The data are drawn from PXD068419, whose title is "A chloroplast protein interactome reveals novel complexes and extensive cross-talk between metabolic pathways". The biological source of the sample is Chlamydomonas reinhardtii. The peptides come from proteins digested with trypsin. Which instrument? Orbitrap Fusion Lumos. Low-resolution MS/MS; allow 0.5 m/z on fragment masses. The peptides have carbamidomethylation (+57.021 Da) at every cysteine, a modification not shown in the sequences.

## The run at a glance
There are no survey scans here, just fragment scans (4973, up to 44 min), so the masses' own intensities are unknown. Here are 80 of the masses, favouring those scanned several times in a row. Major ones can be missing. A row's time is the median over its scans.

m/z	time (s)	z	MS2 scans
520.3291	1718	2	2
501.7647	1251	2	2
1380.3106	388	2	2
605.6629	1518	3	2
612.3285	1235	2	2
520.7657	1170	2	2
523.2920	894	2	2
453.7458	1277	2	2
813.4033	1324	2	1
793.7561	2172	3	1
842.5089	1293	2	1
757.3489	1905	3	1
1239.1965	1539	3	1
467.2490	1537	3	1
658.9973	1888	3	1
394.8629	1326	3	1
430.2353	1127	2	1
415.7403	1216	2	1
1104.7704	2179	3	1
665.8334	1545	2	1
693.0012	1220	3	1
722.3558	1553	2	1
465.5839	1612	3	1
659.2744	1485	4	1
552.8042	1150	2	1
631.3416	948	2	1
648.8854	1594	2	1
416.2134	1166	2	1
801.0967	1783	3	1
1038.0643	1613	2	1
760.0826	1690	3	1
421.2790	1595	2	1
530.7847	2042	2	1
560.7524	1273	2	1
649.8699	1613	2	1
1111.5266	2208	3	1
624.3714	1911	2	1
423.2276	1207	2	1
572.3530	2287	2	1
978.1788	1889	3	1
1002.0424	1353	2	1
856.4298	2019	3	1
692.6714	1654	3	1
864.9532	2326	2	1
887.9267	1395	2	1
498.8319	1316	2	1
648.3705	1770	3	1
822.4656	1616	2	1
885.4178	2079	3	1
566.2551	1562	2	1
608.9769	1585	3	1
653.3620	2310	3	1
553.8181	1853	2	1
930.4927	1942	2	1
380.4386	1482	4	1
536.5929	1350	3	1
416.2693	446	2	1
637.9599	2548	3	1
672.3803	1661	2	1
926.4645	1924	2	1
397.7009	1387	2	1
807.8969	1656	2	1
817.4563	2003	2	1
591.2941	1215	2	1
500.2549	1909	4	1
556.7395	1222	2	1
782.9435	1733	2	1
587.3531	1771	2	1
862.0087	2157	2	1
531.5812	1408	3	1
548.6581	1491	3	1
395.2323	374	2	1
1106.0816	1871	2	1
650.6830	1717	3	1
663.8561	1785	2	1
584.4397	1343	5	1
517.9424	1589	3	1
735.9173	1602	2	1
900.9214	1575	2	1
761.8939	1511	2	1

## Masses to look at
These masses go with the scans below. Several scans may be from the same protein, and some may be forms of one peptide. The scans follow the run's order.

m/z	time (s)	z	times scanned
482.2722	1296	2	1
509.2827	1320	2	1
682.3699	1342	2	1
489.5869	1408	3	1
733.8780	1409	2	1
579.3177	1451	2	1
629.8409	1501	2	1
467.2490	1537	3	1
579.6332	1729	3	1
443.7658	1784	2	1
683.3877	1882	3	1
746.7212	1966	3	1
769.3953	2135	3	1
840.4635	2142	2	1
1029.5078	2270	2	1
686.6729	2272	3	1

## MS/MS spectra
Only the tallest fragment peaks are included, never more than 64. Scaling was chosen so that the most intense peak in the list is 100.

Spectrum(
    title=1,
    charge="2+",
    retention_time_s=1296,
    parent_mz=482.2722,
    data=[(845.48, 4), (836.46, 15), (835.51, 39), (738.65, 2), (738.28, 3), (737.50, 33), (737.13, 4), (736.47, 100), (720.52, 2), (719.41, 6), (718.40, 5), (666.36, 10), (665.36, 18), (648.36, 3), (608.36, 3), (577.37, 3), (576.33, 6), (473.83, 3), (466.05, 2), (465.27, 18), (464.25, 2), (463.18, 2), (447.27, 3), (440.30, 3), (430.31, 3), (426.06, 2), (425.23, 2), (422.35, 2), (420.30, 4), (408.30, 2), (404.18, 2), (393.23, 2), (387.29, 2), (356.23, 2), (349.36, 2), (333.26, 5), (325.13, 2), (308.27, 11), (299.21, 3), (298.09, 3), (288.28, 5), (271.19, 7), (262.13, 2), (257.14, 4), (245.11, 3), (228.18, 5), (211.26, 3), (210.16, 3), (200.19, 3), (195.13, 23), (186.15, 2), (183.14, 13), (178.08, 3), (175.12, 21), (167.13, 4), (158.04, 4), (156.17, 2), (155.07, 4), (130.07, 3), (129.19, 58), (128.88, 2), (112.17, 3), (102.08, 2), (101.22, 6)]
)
Fragment assignments: 175.12 (y(1) +R); 262.13 (y(2) +S); 333.26 (y(3) +A); 608.36 (y(5) +QF); 665.36 (y(6) +G); 736.47 (y(7) +A); 835.51 (y(8) +V); 228.18 (b(2) +KV); 299.21 (b(3) +A); 356.23 (b(4) +G); 648.36 (y(6)-NH3); 718.40 (y(7)-H2O); 719.41 (y(7)-NH3); 210.16 (b(2)-H2O); 211.26 (b(2)-NH3); 101.22 (a(1)); 200.19 (a(2)); 271.19 (a(3)); 666.36 (y(6) M+1); 720.52 (y(7)-NH3 M+1); 836.46 (y(8) M+1)
Proposed peptide: KVAGQFASR
ID confidence: 99%

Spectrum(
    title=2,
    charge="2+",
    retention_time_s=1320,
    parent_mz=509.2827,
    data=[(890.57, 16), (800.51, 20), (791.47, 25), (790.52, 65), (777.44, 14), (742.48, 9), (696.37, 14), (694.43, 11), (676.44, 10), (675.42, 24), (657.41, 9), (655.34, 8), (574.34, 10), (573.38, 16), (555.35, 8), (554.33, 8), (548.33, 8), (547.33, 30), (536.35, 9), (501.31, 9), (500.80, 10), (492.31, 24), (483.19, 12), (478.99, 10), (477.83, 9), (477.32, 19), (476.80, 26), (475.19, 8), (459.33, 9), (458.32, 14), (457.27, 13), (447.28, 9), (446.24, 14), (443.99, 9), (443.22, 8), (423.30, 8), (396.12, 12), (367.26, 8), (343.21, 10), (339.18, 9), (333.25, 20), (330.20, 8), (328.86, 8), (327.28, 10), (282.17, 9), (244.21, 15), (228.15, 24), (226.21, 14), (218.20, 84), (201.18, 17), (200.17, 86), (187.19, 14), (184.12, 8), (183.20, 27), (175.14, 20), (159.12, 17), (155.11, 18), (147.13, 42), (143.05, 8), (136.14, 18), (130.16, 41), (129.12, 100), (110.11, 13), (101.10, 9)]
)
Fragment assignments: 147.13 (y(1) +K); 218.20 (y(2) +A); 333.25 (y(3) +D); 446.24 (y(4) +I); 547.33 (y(5) +T); 675.42 (y(6) +K); 790.52 (y(7) +D); 228.15 (b(2) +NL); 343.21 (b(3) +D); 800.51 (b(7)); 129.12 (y(1)-H2O); 554.33 (b(5)-H2O); 200.17 (a(2)); 657.41 (y(6)-H2O or a(6)); 548.33 (y(5) M+1); 676.44 (y(6) M+1); 791.47 (y(7) M+1)
Proposed peptide: NLDKTIDAK
ID confidence: 99%

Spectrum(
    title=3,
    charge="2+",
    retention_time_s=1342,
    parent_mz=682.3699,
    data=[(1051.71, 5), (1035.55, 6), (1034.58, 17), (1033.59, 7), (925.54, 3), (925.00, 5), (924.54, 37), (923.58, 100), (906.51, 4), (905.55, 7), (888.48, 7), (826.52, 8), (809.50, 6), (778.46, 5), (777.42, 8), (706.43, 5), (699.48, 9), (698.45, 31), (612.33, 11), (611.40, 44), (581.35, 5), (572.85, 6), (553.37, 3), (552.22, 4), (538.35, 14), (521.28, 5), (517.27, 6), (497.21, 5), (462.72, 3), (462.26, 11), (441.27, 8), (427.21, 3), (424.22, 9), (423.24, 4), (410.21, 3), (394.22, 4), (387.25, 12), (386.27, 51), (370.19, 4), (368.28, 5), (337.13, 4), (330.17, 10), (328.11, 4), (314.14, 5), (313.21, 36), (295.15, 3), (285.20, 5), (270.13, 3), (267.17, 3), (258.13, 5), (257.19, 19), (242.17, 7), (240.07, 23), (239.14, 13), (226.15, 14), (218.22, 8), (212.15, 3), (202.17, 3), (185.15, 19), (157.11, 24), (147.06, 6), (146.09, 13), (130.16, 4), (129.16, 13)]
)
Fragment assignments: 218.22 (y(2) +AK); 386.27 (y(4) +PA); 611.40 (y(6) +PQ); 698.45 (y(7) +S); 826.52 (y(8) +Q); 923.58 (y(9) +P); 462.26 (y(9)^2); 1051.71 (y(10) +Q); 185.15 (b(2) +AL); 313.21 (b(3) +Q); 441.27 (b(4) +Q); 538.35 (b(5) +P); 129.16 (y(1)-H2O); 368.28 (y(4)-H2O); 809.50 (y(8)-NH3); 905.55 (y(9)-H2O); 1033.59 (y(10)-H2O); 1034.58 (y(10)-NH3); 295.15 (b(3)-H2O); 423.24 (b(4)-H2O); 424.22 (b(4)-NH3); 521.28 (b(5)-NH3); 157.11 (a(2)); 285.20 (a(3)); 387.25 (y(4) M+1); 612.33 (y(6) M+1); 699.48 (y(7) M+1); 924.54 (y(9) M+1); 1035.55 (y(10)-NH3 M+1)
Proposed peptide: ALQQPQSPQPAAK
ID confidence: 99%

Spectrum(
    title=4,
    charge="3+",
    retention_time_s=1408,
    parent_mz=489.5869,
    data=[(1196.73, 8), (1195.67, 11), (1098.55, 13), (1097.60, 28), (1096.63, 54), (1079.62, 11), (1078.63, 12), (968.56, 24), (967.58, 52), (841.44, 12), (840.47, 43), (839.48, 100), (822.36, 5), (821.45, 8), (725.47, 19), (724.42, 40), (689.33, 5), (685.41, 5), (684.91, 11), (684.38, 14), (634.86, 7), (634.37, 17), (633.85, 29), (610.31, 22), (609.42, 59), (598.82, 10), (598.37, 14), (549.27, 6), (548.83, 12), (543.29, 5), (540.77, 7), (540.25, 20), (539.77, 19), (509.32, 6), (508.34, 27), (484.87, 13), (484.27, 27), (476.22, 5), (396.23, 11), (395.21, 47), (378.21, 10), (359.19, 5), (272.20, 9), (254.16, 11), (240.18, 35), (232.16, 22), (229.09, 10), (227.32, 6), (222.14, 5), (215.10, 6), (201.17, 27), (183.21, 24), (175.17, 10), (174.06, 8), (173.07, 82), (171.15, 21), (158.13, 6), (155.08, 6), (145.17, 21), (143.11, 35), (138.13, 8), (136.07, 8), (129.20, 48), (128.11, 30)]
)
Fragment assignments: 175.17 (y(1) +R); 232.16 (y(2) +G); 395.21 (y(3) +Y); 508.34 (y(4) +L); 609.42 (y(5) +T); 724.42 (y(6) +D); 839.48 (y(7) +D); 967.58 (y(8) +K); 484.27 (y(8)^2); 1096.63 (y(9) +E); 548.83 (y(9)^2); 1195.67 (y(10) +V); 598.37 (y(10)^2); 633.85 (y(11)^2 +A); 684.38 (y(12)^2 +T); 201.17 (b(2) +VT); 272.20 (b(3) +A); 158.13 (y(1)-NH3); 215.10 (y(2)-NH3); 378.21 (y(3)-NH3); 821.45 (y(7)-H2O); 539.77 (y(9)-H2O^2); 183.21 (b(2)-H2O); 254.16 (b(3)-H2O); 173.07 (a(2)); 136.07 (imm(Y)); 396.23 (y(3) M+1); 509.32 (y(4) M+1); 610.31 (y(5) M+1); 840.47 (y(7) M+1); 968.56 (y(8) M+1); 1097.60 (y(9) M+1); 1196.73 (y(10) M+1)
Proposed peptide: VTAVEKDDTLYGR
ID confidence: 99%

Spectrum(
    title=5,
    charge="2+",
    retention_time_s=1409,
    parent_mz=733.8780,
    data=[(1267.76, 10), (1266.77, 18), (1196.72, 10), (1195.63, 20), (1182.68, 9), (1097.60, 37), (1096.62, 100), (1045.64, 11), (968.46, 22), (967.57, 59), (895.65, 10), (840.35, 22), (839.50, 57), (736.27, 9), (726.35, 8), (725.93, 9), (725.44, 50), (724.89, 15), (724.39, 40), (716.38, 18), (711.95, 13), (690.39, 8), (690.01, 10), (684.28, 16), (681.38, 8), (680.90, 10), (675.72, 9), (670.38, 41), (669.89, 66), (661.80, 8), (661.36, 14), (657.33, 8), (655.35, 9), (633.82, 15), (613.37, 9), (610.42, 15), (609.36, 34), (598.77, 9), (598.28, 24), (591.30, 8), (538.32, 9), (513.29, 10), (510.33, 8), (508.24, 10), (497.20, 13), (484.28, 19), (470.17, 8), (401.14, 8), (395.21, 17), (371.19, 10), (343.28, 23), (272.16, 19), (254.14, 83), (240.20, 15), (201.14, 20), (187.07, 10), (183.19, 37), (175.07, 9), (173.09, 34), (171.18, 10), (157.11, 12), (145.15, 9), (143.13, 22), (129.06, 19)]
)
The same neutral mass as scan 4, in a different charge state and at about the same time. The peaks in common include that scan's y(7), y(8), y(8)^2, y(9), y(10), y(10)^2, y(11)^2 and y(12)^2.
Fragment assignments: 175.07 (y(1) +R); 395.21 (y(3) +YG); 508.24 (y(4) +L); 609.36 (y(5) +T); 724.39 (y(6) +D); 839.50 (y(7) +D); 967.57 (y(8) +K); 484.28 (y(8)^2); 1096.62 (y(9) +E); 1195.63 (y(10) +V); 598.28 (y(10)^2); 1266.77 (y(11) +A); 633.82 (y(11)^2); 684.28 (y(12)^2 +T); 201.14 (b(2) +VT); 272.16 (b(3) +A); 371.19 (b(4) +V); 157.11 (y(1)-H2O); 591.30 (y(5)-H2O); 183.19 (b(2)-H2O); 254.14 (b(3)-H2O); 173.09 (a(2)); 343.28 (a(4)); 724.89 (precursor-H2O^2); 840.35 (y(7) M+1); 968.46 (y(8) M+1); 1097.60 (y(9) M+1); 1196.72 (y(10) M+1); 1267.76 (y(11) M+1)
Proposed peptide: VTAVEKDDTLYGR
ID confidence: 99%

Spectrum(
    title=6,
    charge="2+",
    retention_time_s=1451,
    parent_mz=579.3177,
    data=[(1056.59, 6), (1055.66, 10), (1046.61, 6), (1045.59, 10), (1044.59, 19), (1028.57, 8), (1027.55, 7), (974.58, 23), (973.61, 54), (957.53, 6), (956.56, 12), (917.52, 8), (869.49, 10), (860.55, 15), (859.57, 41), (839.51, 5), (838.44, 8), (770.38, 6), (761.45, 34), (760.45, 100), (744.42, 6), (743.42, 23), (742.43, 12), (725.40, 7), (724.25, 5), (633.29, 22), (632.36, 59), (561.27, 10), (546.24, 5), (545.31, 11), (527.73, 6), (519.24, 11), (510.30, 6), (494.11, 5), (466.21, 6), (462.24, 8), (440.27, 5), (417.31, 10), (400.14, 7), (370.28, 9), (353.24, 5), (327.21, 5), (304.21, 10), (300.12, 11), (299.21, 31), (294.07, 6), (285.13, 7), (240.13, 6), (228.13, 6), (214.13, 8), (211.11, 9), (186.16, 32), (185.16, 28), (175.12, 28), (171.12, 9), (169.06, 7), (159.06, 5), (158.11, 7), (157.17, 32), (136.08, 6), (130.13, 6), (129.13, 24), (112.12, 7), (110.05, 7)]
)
Fragment assignments: 175.12 (y(1) +R); 304.21 (y(2) +E); 417.31 (y(3) +L); 545.31 (y(4) +Q); 632.36 (y(5) +S); 760.45 (y(6) +Q); 859.57 (y(7) +V); 973.61 (y(8) +N); 1044.59 (y(9) +A); 185.16 (b(2) +LA); 299.21 (b(3) +N); 742.43 (y(6)-H2O); 743.42 (y(6)-NH3); 956.56 (y(8)-NH3); 1027.55 (y(9)-NH3); 370.28 (a(4)); 157.17 (a(2) or y(1)-H2O); 633.29 (y(5) M+1); 744.42 (y(6)-NH3 M+1); 761.45 (y(6) M+1); 860.55 (y(7) M+1); 957.53 (y(8)-NH3 M+1); 974.58 (y(8) M+1); 1045.59 (y(9) M+1)
Proposed peptide: LANVQSQLER
ID confidence: 99%

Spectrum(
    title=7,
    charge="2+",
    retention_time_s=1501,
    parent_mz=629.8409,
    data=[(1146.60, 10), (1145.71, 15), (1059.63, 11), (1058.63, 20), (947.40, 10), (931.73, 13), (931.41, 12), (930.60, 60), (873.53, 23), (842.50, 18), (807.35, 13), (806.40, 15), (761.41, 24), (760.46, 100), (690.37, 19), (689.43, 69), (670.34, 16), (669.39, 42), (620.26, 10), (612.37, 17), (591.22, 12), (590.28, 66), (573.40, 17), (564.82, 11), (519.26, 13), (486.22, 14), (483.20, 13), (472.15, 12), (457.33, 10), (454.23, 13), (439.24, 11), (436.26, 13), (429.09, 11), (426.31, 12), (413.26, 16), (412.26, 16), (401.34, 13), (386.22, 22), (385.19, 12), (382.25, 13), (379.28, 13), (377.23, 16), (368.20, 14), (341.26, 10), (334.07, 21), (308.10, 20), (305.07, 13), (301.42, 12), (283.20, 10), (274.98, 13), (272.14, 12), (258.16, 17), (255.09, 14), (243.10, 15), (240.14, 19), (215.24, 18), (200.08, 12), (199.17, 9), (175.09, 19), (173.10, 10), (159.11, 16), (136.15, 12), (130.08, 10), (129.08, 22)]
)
Fragment assignments: 175.09 (y(1) +R); 519.26 (y(4) +TNE); 590.28 (y(5) +A); 689.43 (y(6) +V); 760.46 (y(7) +A); 873.53 (y(8) +L); 930.60 (y(9) +G); 1058.63 (y(11) +GA); 1145.71 (y(12) +S); 258.16 (b(3) +LSG); 386.22 (b(5) +AG); 669.39 (b(8) +LAV); 240.14 (b(3)-H2O); 368.20 (b(5)-H2O); 173.10 (a(2)); 591.22 (y(5) M+1); 670.34 (b(8) M+1); 690.37 (y(6) M+1); 761.41 (y(7) M+1); 931.41 (y(9) M+1); 1059.63 (y(11) M+1); 1146.60 (y(12) M+1)
Proposed peptide: LSGAGLAVATNER
ID confidence: 99%

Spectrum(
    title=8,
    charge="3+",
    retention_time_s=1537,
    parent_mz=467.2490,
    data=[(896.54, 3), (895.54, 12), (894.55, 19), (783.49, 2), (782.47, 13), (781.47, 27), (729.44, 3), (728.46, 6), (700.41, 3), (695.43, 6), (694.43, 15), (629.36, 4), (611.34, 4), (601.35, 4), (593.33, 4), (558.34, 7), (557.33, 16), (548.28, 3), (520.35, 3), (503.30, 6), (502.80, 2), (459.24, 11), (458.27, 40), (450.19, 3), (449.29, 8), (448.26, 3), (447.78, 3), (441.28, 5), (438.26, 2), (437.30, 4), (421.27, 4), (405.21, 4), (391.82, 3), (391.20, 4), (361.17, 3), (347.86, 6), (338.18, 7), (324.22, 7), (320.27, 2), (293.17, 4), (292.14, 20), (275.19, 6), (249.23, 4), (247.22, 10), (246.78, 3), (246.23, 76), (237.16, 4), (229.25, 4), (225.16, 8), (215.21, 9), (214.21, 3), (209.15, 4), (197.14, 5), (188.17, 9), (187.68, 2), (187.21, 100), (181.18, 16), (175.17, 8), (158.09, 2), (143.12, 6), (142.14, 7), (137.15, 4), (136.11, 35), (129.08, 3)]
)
Fragment assignments: 175.17 (y(1) +R); 246.23 (y(2) +A); 361.17 (y(3) +D); 181.18 (y(3)^2); 458.27 (y(4) +P); 557.33 (y(5) +V); 694.43 (y(6) +H); 347.86 (y(6)^2); 781.47 (y(7) +S); 894.55 (y(8) +L); 447.78 (y(8)^2); 593.33 (y(10)^2 +YQ); 215.21 (b(2) +TL); 520.35 (b(9)^2); 441.28 (y(4)-NH3); 197.14 (b(2)-H2O); 601.35 (b(5)-H2O); 187.21 (a(2)); 136.11 (imm(Y)); 459.24 (y(4) M+1); 558.34 (y(5) M+1); 695.43 (y(6) M+1); 782.47 (y(7) M+1); 895.54 (y(8) M+1)
Proposed peptide: TLYQLSHVPDAR
ID confidence: 99%

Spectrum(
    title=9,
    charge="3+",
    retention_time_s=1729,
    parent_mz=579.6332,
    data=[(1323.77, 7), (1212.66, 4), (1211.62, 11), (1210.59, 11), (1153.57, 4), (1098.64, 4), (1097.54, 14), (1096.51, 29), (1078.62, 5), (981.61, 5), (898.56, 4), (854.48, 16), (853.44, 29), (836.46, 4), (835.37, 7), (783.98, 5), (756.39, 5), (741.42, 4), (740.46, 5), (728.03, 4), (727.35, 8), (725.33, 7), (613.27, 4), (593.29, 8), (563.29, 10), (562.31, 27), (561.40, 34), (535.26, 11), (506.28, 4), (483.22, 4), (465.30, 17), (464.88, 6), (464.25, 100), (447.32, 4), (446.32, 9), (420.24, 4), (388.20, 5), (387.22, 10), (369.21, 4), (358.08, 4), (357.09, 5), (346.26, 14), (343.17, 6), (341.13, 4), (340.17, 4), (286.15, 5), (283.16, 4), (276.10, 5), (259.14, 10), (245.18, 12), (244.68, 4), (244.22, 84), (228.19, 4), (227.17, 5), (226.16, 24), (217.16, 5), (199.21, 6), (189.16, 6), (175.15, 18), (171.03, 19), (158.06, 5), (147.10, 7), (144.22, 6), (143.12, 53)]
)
Fragment assignments: none
Proposed peptide: not identified

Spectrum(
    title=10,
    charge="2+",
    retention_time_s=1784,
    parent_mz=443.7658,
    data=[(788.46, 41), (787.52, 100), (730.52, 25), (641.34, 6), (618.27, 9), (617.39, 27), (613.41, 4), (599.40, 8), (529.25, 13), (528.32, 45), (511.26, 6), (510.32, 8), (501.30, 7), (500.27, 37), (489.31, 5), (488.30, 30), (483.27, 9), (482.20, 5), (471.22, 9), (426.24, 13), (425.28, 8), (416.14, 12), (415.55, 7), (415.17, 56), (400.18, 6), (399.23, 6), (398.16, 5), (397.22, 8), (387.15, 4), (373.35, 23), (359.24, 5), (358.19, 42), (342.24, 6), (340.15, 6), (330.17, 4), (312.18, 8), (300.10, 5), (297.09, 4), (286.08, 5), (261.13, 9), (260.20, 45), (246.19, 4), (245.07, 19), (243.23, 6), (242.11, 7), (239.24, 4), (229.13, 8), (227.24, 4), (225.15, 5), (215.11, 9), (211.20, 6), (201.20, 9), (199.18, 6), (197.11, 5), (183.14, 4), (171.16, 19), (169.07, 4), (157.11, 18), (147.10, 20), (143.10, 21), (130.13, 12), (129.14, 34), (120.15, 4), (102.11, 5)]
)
Fragment assignments: 147.10 (y(1) +K); 260.20 (y(2) +I); 373.35 (y(3) +I); 488.30 (y(4) +D); 617.39 (y(5) +E); 730.52 (y(6) +L); 787.52 (y(7) +G); 157.11 (b(2) +VG); 399.23 (b(4) +LE); 471.22 (y(4)-NH3); 129.14 (a(2)); 489.31 (y(4) M+1); 618.27 (y(5) M+1); 788.46 (y(7) M+1)
Proposed peptide: VGLEDIIK
ID confidence: 99%

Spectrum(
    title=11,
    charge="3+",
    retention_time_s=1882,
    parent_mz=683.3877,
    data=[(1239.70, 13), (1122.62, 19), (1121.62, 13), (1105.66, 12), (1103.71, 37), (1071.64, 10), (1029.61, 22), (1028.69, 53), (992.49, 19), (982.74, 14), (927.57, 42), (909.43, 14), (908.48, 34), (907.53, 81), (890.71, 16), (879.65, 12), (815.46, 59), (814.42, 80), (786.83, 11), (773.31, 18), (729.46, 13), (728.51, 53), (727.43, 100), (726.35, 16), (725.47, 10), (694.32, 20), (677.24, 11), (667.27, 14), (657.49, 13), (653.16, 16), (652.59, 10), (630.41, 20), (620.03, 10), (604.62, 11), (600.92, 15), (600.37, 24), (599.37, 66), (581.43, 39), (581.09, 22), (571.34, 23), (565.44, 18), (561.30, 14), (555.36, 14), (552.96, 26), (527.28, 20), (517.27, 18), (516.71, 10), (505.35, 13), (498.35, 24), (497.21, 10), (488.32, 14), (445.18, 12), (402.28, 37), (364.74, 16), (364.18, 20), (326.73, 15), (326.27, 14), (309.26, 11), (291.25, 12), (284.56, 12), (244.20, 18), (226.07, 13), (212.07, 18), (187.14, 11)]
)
Fragment assignments: 402.28 (y(3) +VQR); 517.27 (y(4) +D); 630.41 (y(5) +L); 727.43 (y(6) +P); 814.42 (y(7) +S); 927.57 (y(8) +I); 1028.69 (y(9) +T); 725.47 (y(13)^2); 498.35 (b(4)); 599.37 (b(5) +T); 907.53 (b(8) +PPN); 1121.62 (b(10) +IT); 561.30 (b(10)^2); 581.43 (b(5)-H2O); 652.59 (b(12)-H2O^2); 244.20 (a(2)); 571.34 (y(10)^2 or a(5)); 600.37 (b(5) M+1); 728.51 (y(6) M+1); 908.48 (b(8) M+1); 1029.61 (y(9) M+1)
Proposed peptide: RDLLTPPNITISPLDVQR
ID confidence: 99%

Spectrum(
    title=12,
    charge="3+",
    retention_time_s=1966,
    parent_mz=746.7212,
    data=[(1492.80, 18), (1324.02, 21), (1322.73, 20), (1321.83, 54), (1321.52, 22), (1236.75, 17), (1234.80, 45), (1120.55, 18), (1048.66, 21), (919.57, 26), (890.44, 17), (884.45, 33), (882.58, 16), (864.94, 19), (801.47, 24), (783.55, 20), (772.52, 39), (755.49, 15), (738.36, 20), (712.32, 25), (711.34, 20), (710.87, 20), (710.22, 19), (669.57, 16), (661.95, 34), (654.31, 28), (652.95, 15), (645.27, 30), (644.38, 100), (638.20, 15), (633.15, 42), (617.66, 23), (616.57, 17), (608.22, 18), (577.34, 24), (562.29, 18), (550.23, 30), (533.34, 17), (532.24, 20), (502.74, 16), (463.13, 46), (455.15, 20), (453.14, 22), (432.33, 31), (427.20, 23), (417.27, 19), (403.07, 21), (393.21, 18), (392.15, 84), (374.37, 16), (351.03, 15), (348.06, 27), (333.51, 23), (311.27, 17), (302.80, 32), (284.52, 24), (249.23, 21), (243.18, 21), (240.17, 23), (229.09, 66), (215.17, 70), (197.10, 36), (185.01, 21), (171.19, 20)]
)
Fragment assignments: 432.33 (y(4)); 644.38 (y(6) +PD); 772.52 (y(7) +K); 919.57 (y(8) +F); 1048.66 (y(9) +E); 1234.80 (y(11) +DA); 1321.83 (y(12) +S); 710.87 (y(13)^2 +V); 884.45 (y(16)^2 +YLA); 243.18 (b(2) +EL); 755.49 (y(7)-NH3); 215.17 (a(2)); 374.37 (b(6)^2 or y(10)^3); 645.27 (y(6) M+1); 1322.73 (y(12) M+1)
Proposed peptide: ELLDYLAVSDAEFKPDLTAK
ID confidence: 99%

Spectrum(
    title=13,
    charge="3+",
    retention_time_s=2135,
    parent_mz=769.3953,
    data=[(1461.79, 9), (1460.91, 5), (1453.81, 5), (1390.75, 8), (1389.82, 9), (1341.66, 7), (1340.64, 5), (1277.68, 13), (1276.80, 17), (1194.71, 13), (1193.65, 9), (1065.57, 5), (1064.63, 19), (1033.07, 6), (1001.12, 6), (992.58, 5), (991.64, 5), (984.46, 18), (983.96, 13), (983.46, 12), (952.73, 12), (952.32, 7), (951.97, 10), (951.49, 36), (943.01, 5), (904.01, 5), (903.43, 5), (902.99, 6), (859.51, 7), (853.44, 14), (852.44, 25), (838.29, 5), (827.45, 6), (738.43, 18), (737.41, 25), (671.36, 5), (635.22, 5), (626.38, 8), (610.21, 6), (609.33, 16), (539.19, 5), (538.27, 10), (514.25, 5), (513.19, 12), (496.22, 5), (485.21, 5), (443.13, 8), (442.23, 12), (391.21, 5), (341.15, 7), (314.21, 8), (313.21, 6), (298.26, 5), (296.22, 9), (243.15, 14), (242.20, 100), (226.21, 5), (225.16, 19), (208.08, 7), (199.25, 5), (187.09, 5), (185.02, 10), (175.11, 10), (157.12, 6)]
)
Fragment assignments: 175.11 (y(1) +R); 391.21 (y(3) +SE); 538.27 (y(4) +F); 609.33 (y(5) +A); 737.41 (y(6) +K); 852.44 (y(7) +D); 951.49 (y(8) +V); 1064.63 (y(9) +L); 1193.65 (y(10) +E); 1340.64 (y(11) +M(+15.99)); 1453.81 (y(12) +L); 983.96 (y(17)^2); 1033.07 (y(18)^2 +V); 242.20 (b(2) +LQ); 341.15 (b(3) +V); 157.12 (y(1)-H2O); 225.16 (b(2)-NH3); 313.21 (a(3)); 626.38 (a(6)); 539.19 (y(4) M+1); 610.21 (y(5) M+1); 1065.57 (y(9) M+1)
Proposed peptide: LQVPSEQALM(+15.99)ELVDKAFSER
ID confidence: 99%

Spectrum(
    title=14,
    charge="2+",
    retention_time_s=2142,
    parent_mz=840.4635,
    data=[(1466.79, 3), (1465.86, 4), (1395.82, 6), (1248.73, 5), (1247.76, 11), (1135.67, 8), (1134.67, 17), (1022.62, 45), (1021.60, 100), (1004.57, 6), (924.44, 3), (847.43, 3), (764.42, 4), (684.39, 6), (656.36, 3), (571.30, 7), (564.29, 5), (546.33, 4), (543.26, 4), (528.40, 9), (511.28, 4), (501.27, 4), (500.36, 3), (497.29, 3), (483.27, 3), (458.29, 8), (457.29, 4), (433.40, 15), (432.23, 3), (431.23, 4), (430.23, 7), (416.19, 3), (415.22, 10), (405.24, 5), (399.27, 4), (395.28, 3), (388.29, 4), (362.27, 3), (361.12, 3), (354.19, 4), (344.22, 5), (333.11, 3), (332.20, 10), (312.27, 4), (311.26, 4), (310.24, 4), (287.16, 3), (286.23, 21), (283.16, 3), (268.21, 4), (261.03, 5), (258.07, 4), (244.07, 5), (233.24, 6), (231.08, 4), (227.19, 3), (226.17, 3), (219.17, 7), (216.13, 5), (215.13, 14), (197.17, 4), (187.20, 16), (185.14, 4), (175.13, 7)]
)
Fragment assignments: 175.13 (y(1) +R); 564.29 (y(4) +LLY); 764.42 (y(6) +AE); 924.44 (y(7) +C); 1021.60 (y(8) +P); 511.28 (y(8)^2); 1134.67 (y(9) +I); 1247.76 (y(10) +L); 1465.86 (y(12) +AF); 215.13 (b(2) +TL); 286.23 (b(3) +A); 433.40 (b(4) +F); 1004.57 (y(8)-NH3); 197.17 (b(2)-H2O); 268.21 (b(3)-H2O); 415.22 (b(4)-H2O); 528.40 (b(5)-H2O); 187.20 (a(2)); 405.24 (a(4)); 416.19 (b(4)-H2O M+1); 1022.62 (y(8) M+1); 1135.67 (y(9) M+1); 1248.73 (y(10) M+1); 1466.79 (y(12) M+1)
Proposed peptide: TLAFLIPCAELLYR
ID confidence: 99%

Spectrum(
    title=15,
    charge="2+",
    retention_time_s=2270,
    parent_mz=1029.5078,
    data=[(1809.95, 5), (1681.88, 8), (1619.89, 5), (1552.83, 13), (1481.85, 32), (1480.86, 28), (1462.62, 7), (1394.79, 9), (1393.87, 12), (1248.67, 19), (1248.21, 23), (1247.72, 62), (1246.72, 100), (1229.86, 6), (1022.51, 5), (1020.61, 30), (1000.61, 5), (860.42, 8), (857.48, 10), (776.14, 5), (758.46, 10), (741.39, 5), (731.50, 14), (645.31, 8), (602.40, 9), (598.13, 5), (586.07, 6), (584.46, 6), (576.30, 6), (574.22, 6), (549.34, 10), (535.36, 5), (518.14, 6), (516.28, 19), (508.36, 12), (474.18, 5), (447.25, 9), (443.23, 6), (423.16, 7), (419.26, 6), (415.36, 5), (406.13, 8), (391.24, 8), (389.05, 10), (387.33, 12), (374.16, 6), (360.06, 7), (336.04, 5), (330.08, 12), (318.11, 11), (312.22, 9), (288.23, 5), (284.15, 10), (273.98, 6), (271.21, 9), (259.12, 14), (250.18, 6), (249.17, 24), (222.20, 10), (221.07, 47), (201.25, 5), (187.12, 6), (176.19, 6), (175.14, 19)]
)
Fragment assignments: 175.14 (y(1) +R); 288.23 (y(2) +L); 387.33 (y(3) +V); 516.28 (y(4) +E); 645.31 (y(5) +E); 758.46 (y(6) +L); 857.48 (y(7) +V); 1020.61 (y(8) +Y); 1246.72 (y(10) +PE); 1393.87 (y(11) +F); 1480.86 (y(12) +S); 1809.95 (y(15) +EEA); 249.17 (b(2) +TF); 271.21 (y(2)-NH3); 360.06 (b(3)-H2O); 221.07 (a(2)); 1247.72 (y(10) M+1); 1394.79 (y(11) M+1); 1481.85 (y(12) M+1)
Proposed peptide: TFEEASFPEYVLEEVLR
ID confidence: 99%

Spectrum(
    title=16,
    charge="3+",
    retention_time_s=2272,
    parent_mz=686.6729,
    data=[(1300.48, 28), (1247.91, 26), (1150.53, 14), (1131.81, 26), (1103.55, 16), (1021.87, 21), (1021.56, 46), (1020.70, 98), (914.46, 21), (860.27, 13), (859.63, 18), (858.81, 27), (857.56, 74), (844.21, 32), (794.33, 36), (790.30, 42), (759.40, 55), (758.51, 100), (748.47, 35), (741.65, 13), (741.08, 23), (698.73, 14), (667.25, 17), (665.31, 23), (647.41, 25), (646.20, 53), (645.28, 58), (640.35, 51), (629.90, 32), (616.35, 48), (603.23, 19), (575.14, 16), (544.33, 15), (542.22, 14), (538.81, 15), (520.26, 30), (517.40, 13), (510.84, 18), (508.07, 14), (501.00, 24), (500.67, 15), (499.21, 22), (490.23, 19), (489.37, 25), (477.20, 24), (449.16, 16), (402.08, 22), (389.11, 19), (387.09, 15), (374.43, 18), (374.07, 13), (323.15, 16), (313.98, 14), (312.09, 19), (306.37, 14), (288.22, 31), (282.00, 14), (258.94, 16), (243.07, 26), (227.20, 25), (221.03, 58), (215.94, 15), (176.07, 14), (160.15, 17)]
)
Same neutral mass as scan 15, at another charge and at about the same time. Shared peaks include that scan's y(2), y(3), y(5), y(6), y(7) and y(8).
Fragment assignments: 288.22 (y(2) +LR); 387.09 (y(3) +V); 258.94 (y(4)^2 +E); 645.28 (y(5) +E); 758.51 (y(6) +L); 857.56 (y(7) +V); 1020.70 (y(8) +Y); 741.08 (y(12)^2); 665.31 (b(6)); 1300.48 (b(11)); 794.33 (b(7)-H2O); 221.03 (a(2)); 510.84 (y(8)^2 or b(9)-H2O^2); 759.40 (y(6) M+1); 1021.56 (y(8) M+1)
Proposed peptide: TFEEASFPEYVLEEVLR
ID confidence: 99%

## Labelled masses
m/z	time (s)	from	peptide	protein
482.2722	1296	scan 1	KVAGQFASR	Rhodanese domain-containing protein (A0A2K3E6L6)
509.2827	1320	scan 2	NLDKTIDAK	Polyadenylate-binding protein (A0A2K3E7A5)
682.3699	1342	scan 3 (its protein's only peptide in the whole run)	ALQQPQSPQPAAK	Translation initiation factor 3 C-terminal domain-containing protein (A0A2K3DER8) (rests on one peptide)
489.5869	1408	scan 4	VTAVEKDDTLYGR	rRNA adenine N(6)-methyltransferase (A0A2K3DRK7)
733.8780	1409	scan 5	VTAVEKDDTLYGR	rRNA adenine N(6)-methyltransferase (A0A2K3DRK7)
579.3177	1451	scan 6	LANVQSQLER	ATP-dependent RNA helicase (A0A2K3DIM4)
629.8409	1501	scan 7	LSGAGLAVATNER	Protein NO VEIN C-terminal domain-containing protein (A0A2K3CNP1)
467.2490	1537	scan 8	TLYQLSHVPDAR	Rhodanese domain-containing protein (A0A2K3E6L6)
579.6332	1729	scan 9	unknown	-
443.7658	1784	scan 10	VGLEDIIK	rRNA adenine N(6)-methyltransferase (A0A2K3DRK7)
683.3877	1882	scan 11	RDLLTPPNITISPLDVQR	Paf1 complex component (A0A2K3D431)
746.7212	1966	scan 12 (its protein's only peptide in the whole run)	ELLDYLAVSDAEFKPDLTAK	AP-1 complex subunit gamma (A0A2K3CVC5) (rests on one peptide)
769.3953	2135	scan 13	LQVPSEQALM(+15.99)ELVDKAFSER	rRNA adenine N(6)-methyltransferase (A0A2K3DRK7)
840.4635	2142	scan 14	TLAFLIPCAELLYR	ATP-dependent RNA helicase (A0A2K3DIM4)
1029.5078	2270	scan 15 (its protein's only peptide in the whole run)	TFEEASFPEYVLEEVLR	RNA helicase (A0A2K3E6J3) (rests on one peptide)
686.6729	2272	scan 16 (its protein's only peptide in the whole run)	TFEEASFPEYVLEEVLR	RNA helicase (A0A2K3E6J3) (rests on one peptide)

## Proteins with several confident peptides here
- Scans 1 and 8: 2 peptides of Rhodanese domain-containing protein (CHLRE_01g028950v5, A0A2K3E6L6). These scans cover residues 63-74 and 83-91 of its 154 residues.
- Scans 4, 5, 10 and 13: 3 peptides of rRNA adenine N(6)-methyltransferase (CHLRE_06g309300v5, A0A2K3DRK7). These scans cover residues 201-213, 234-241 and 387-406 of its 503 residues.
- Scans 6 and 14: 2 peptides of ATP-dependent RNA helicase (CHLRE_07g314900v5, A0A2K3DIM4). These scans cover residues 285-298 and 613-622 of its 731 residues.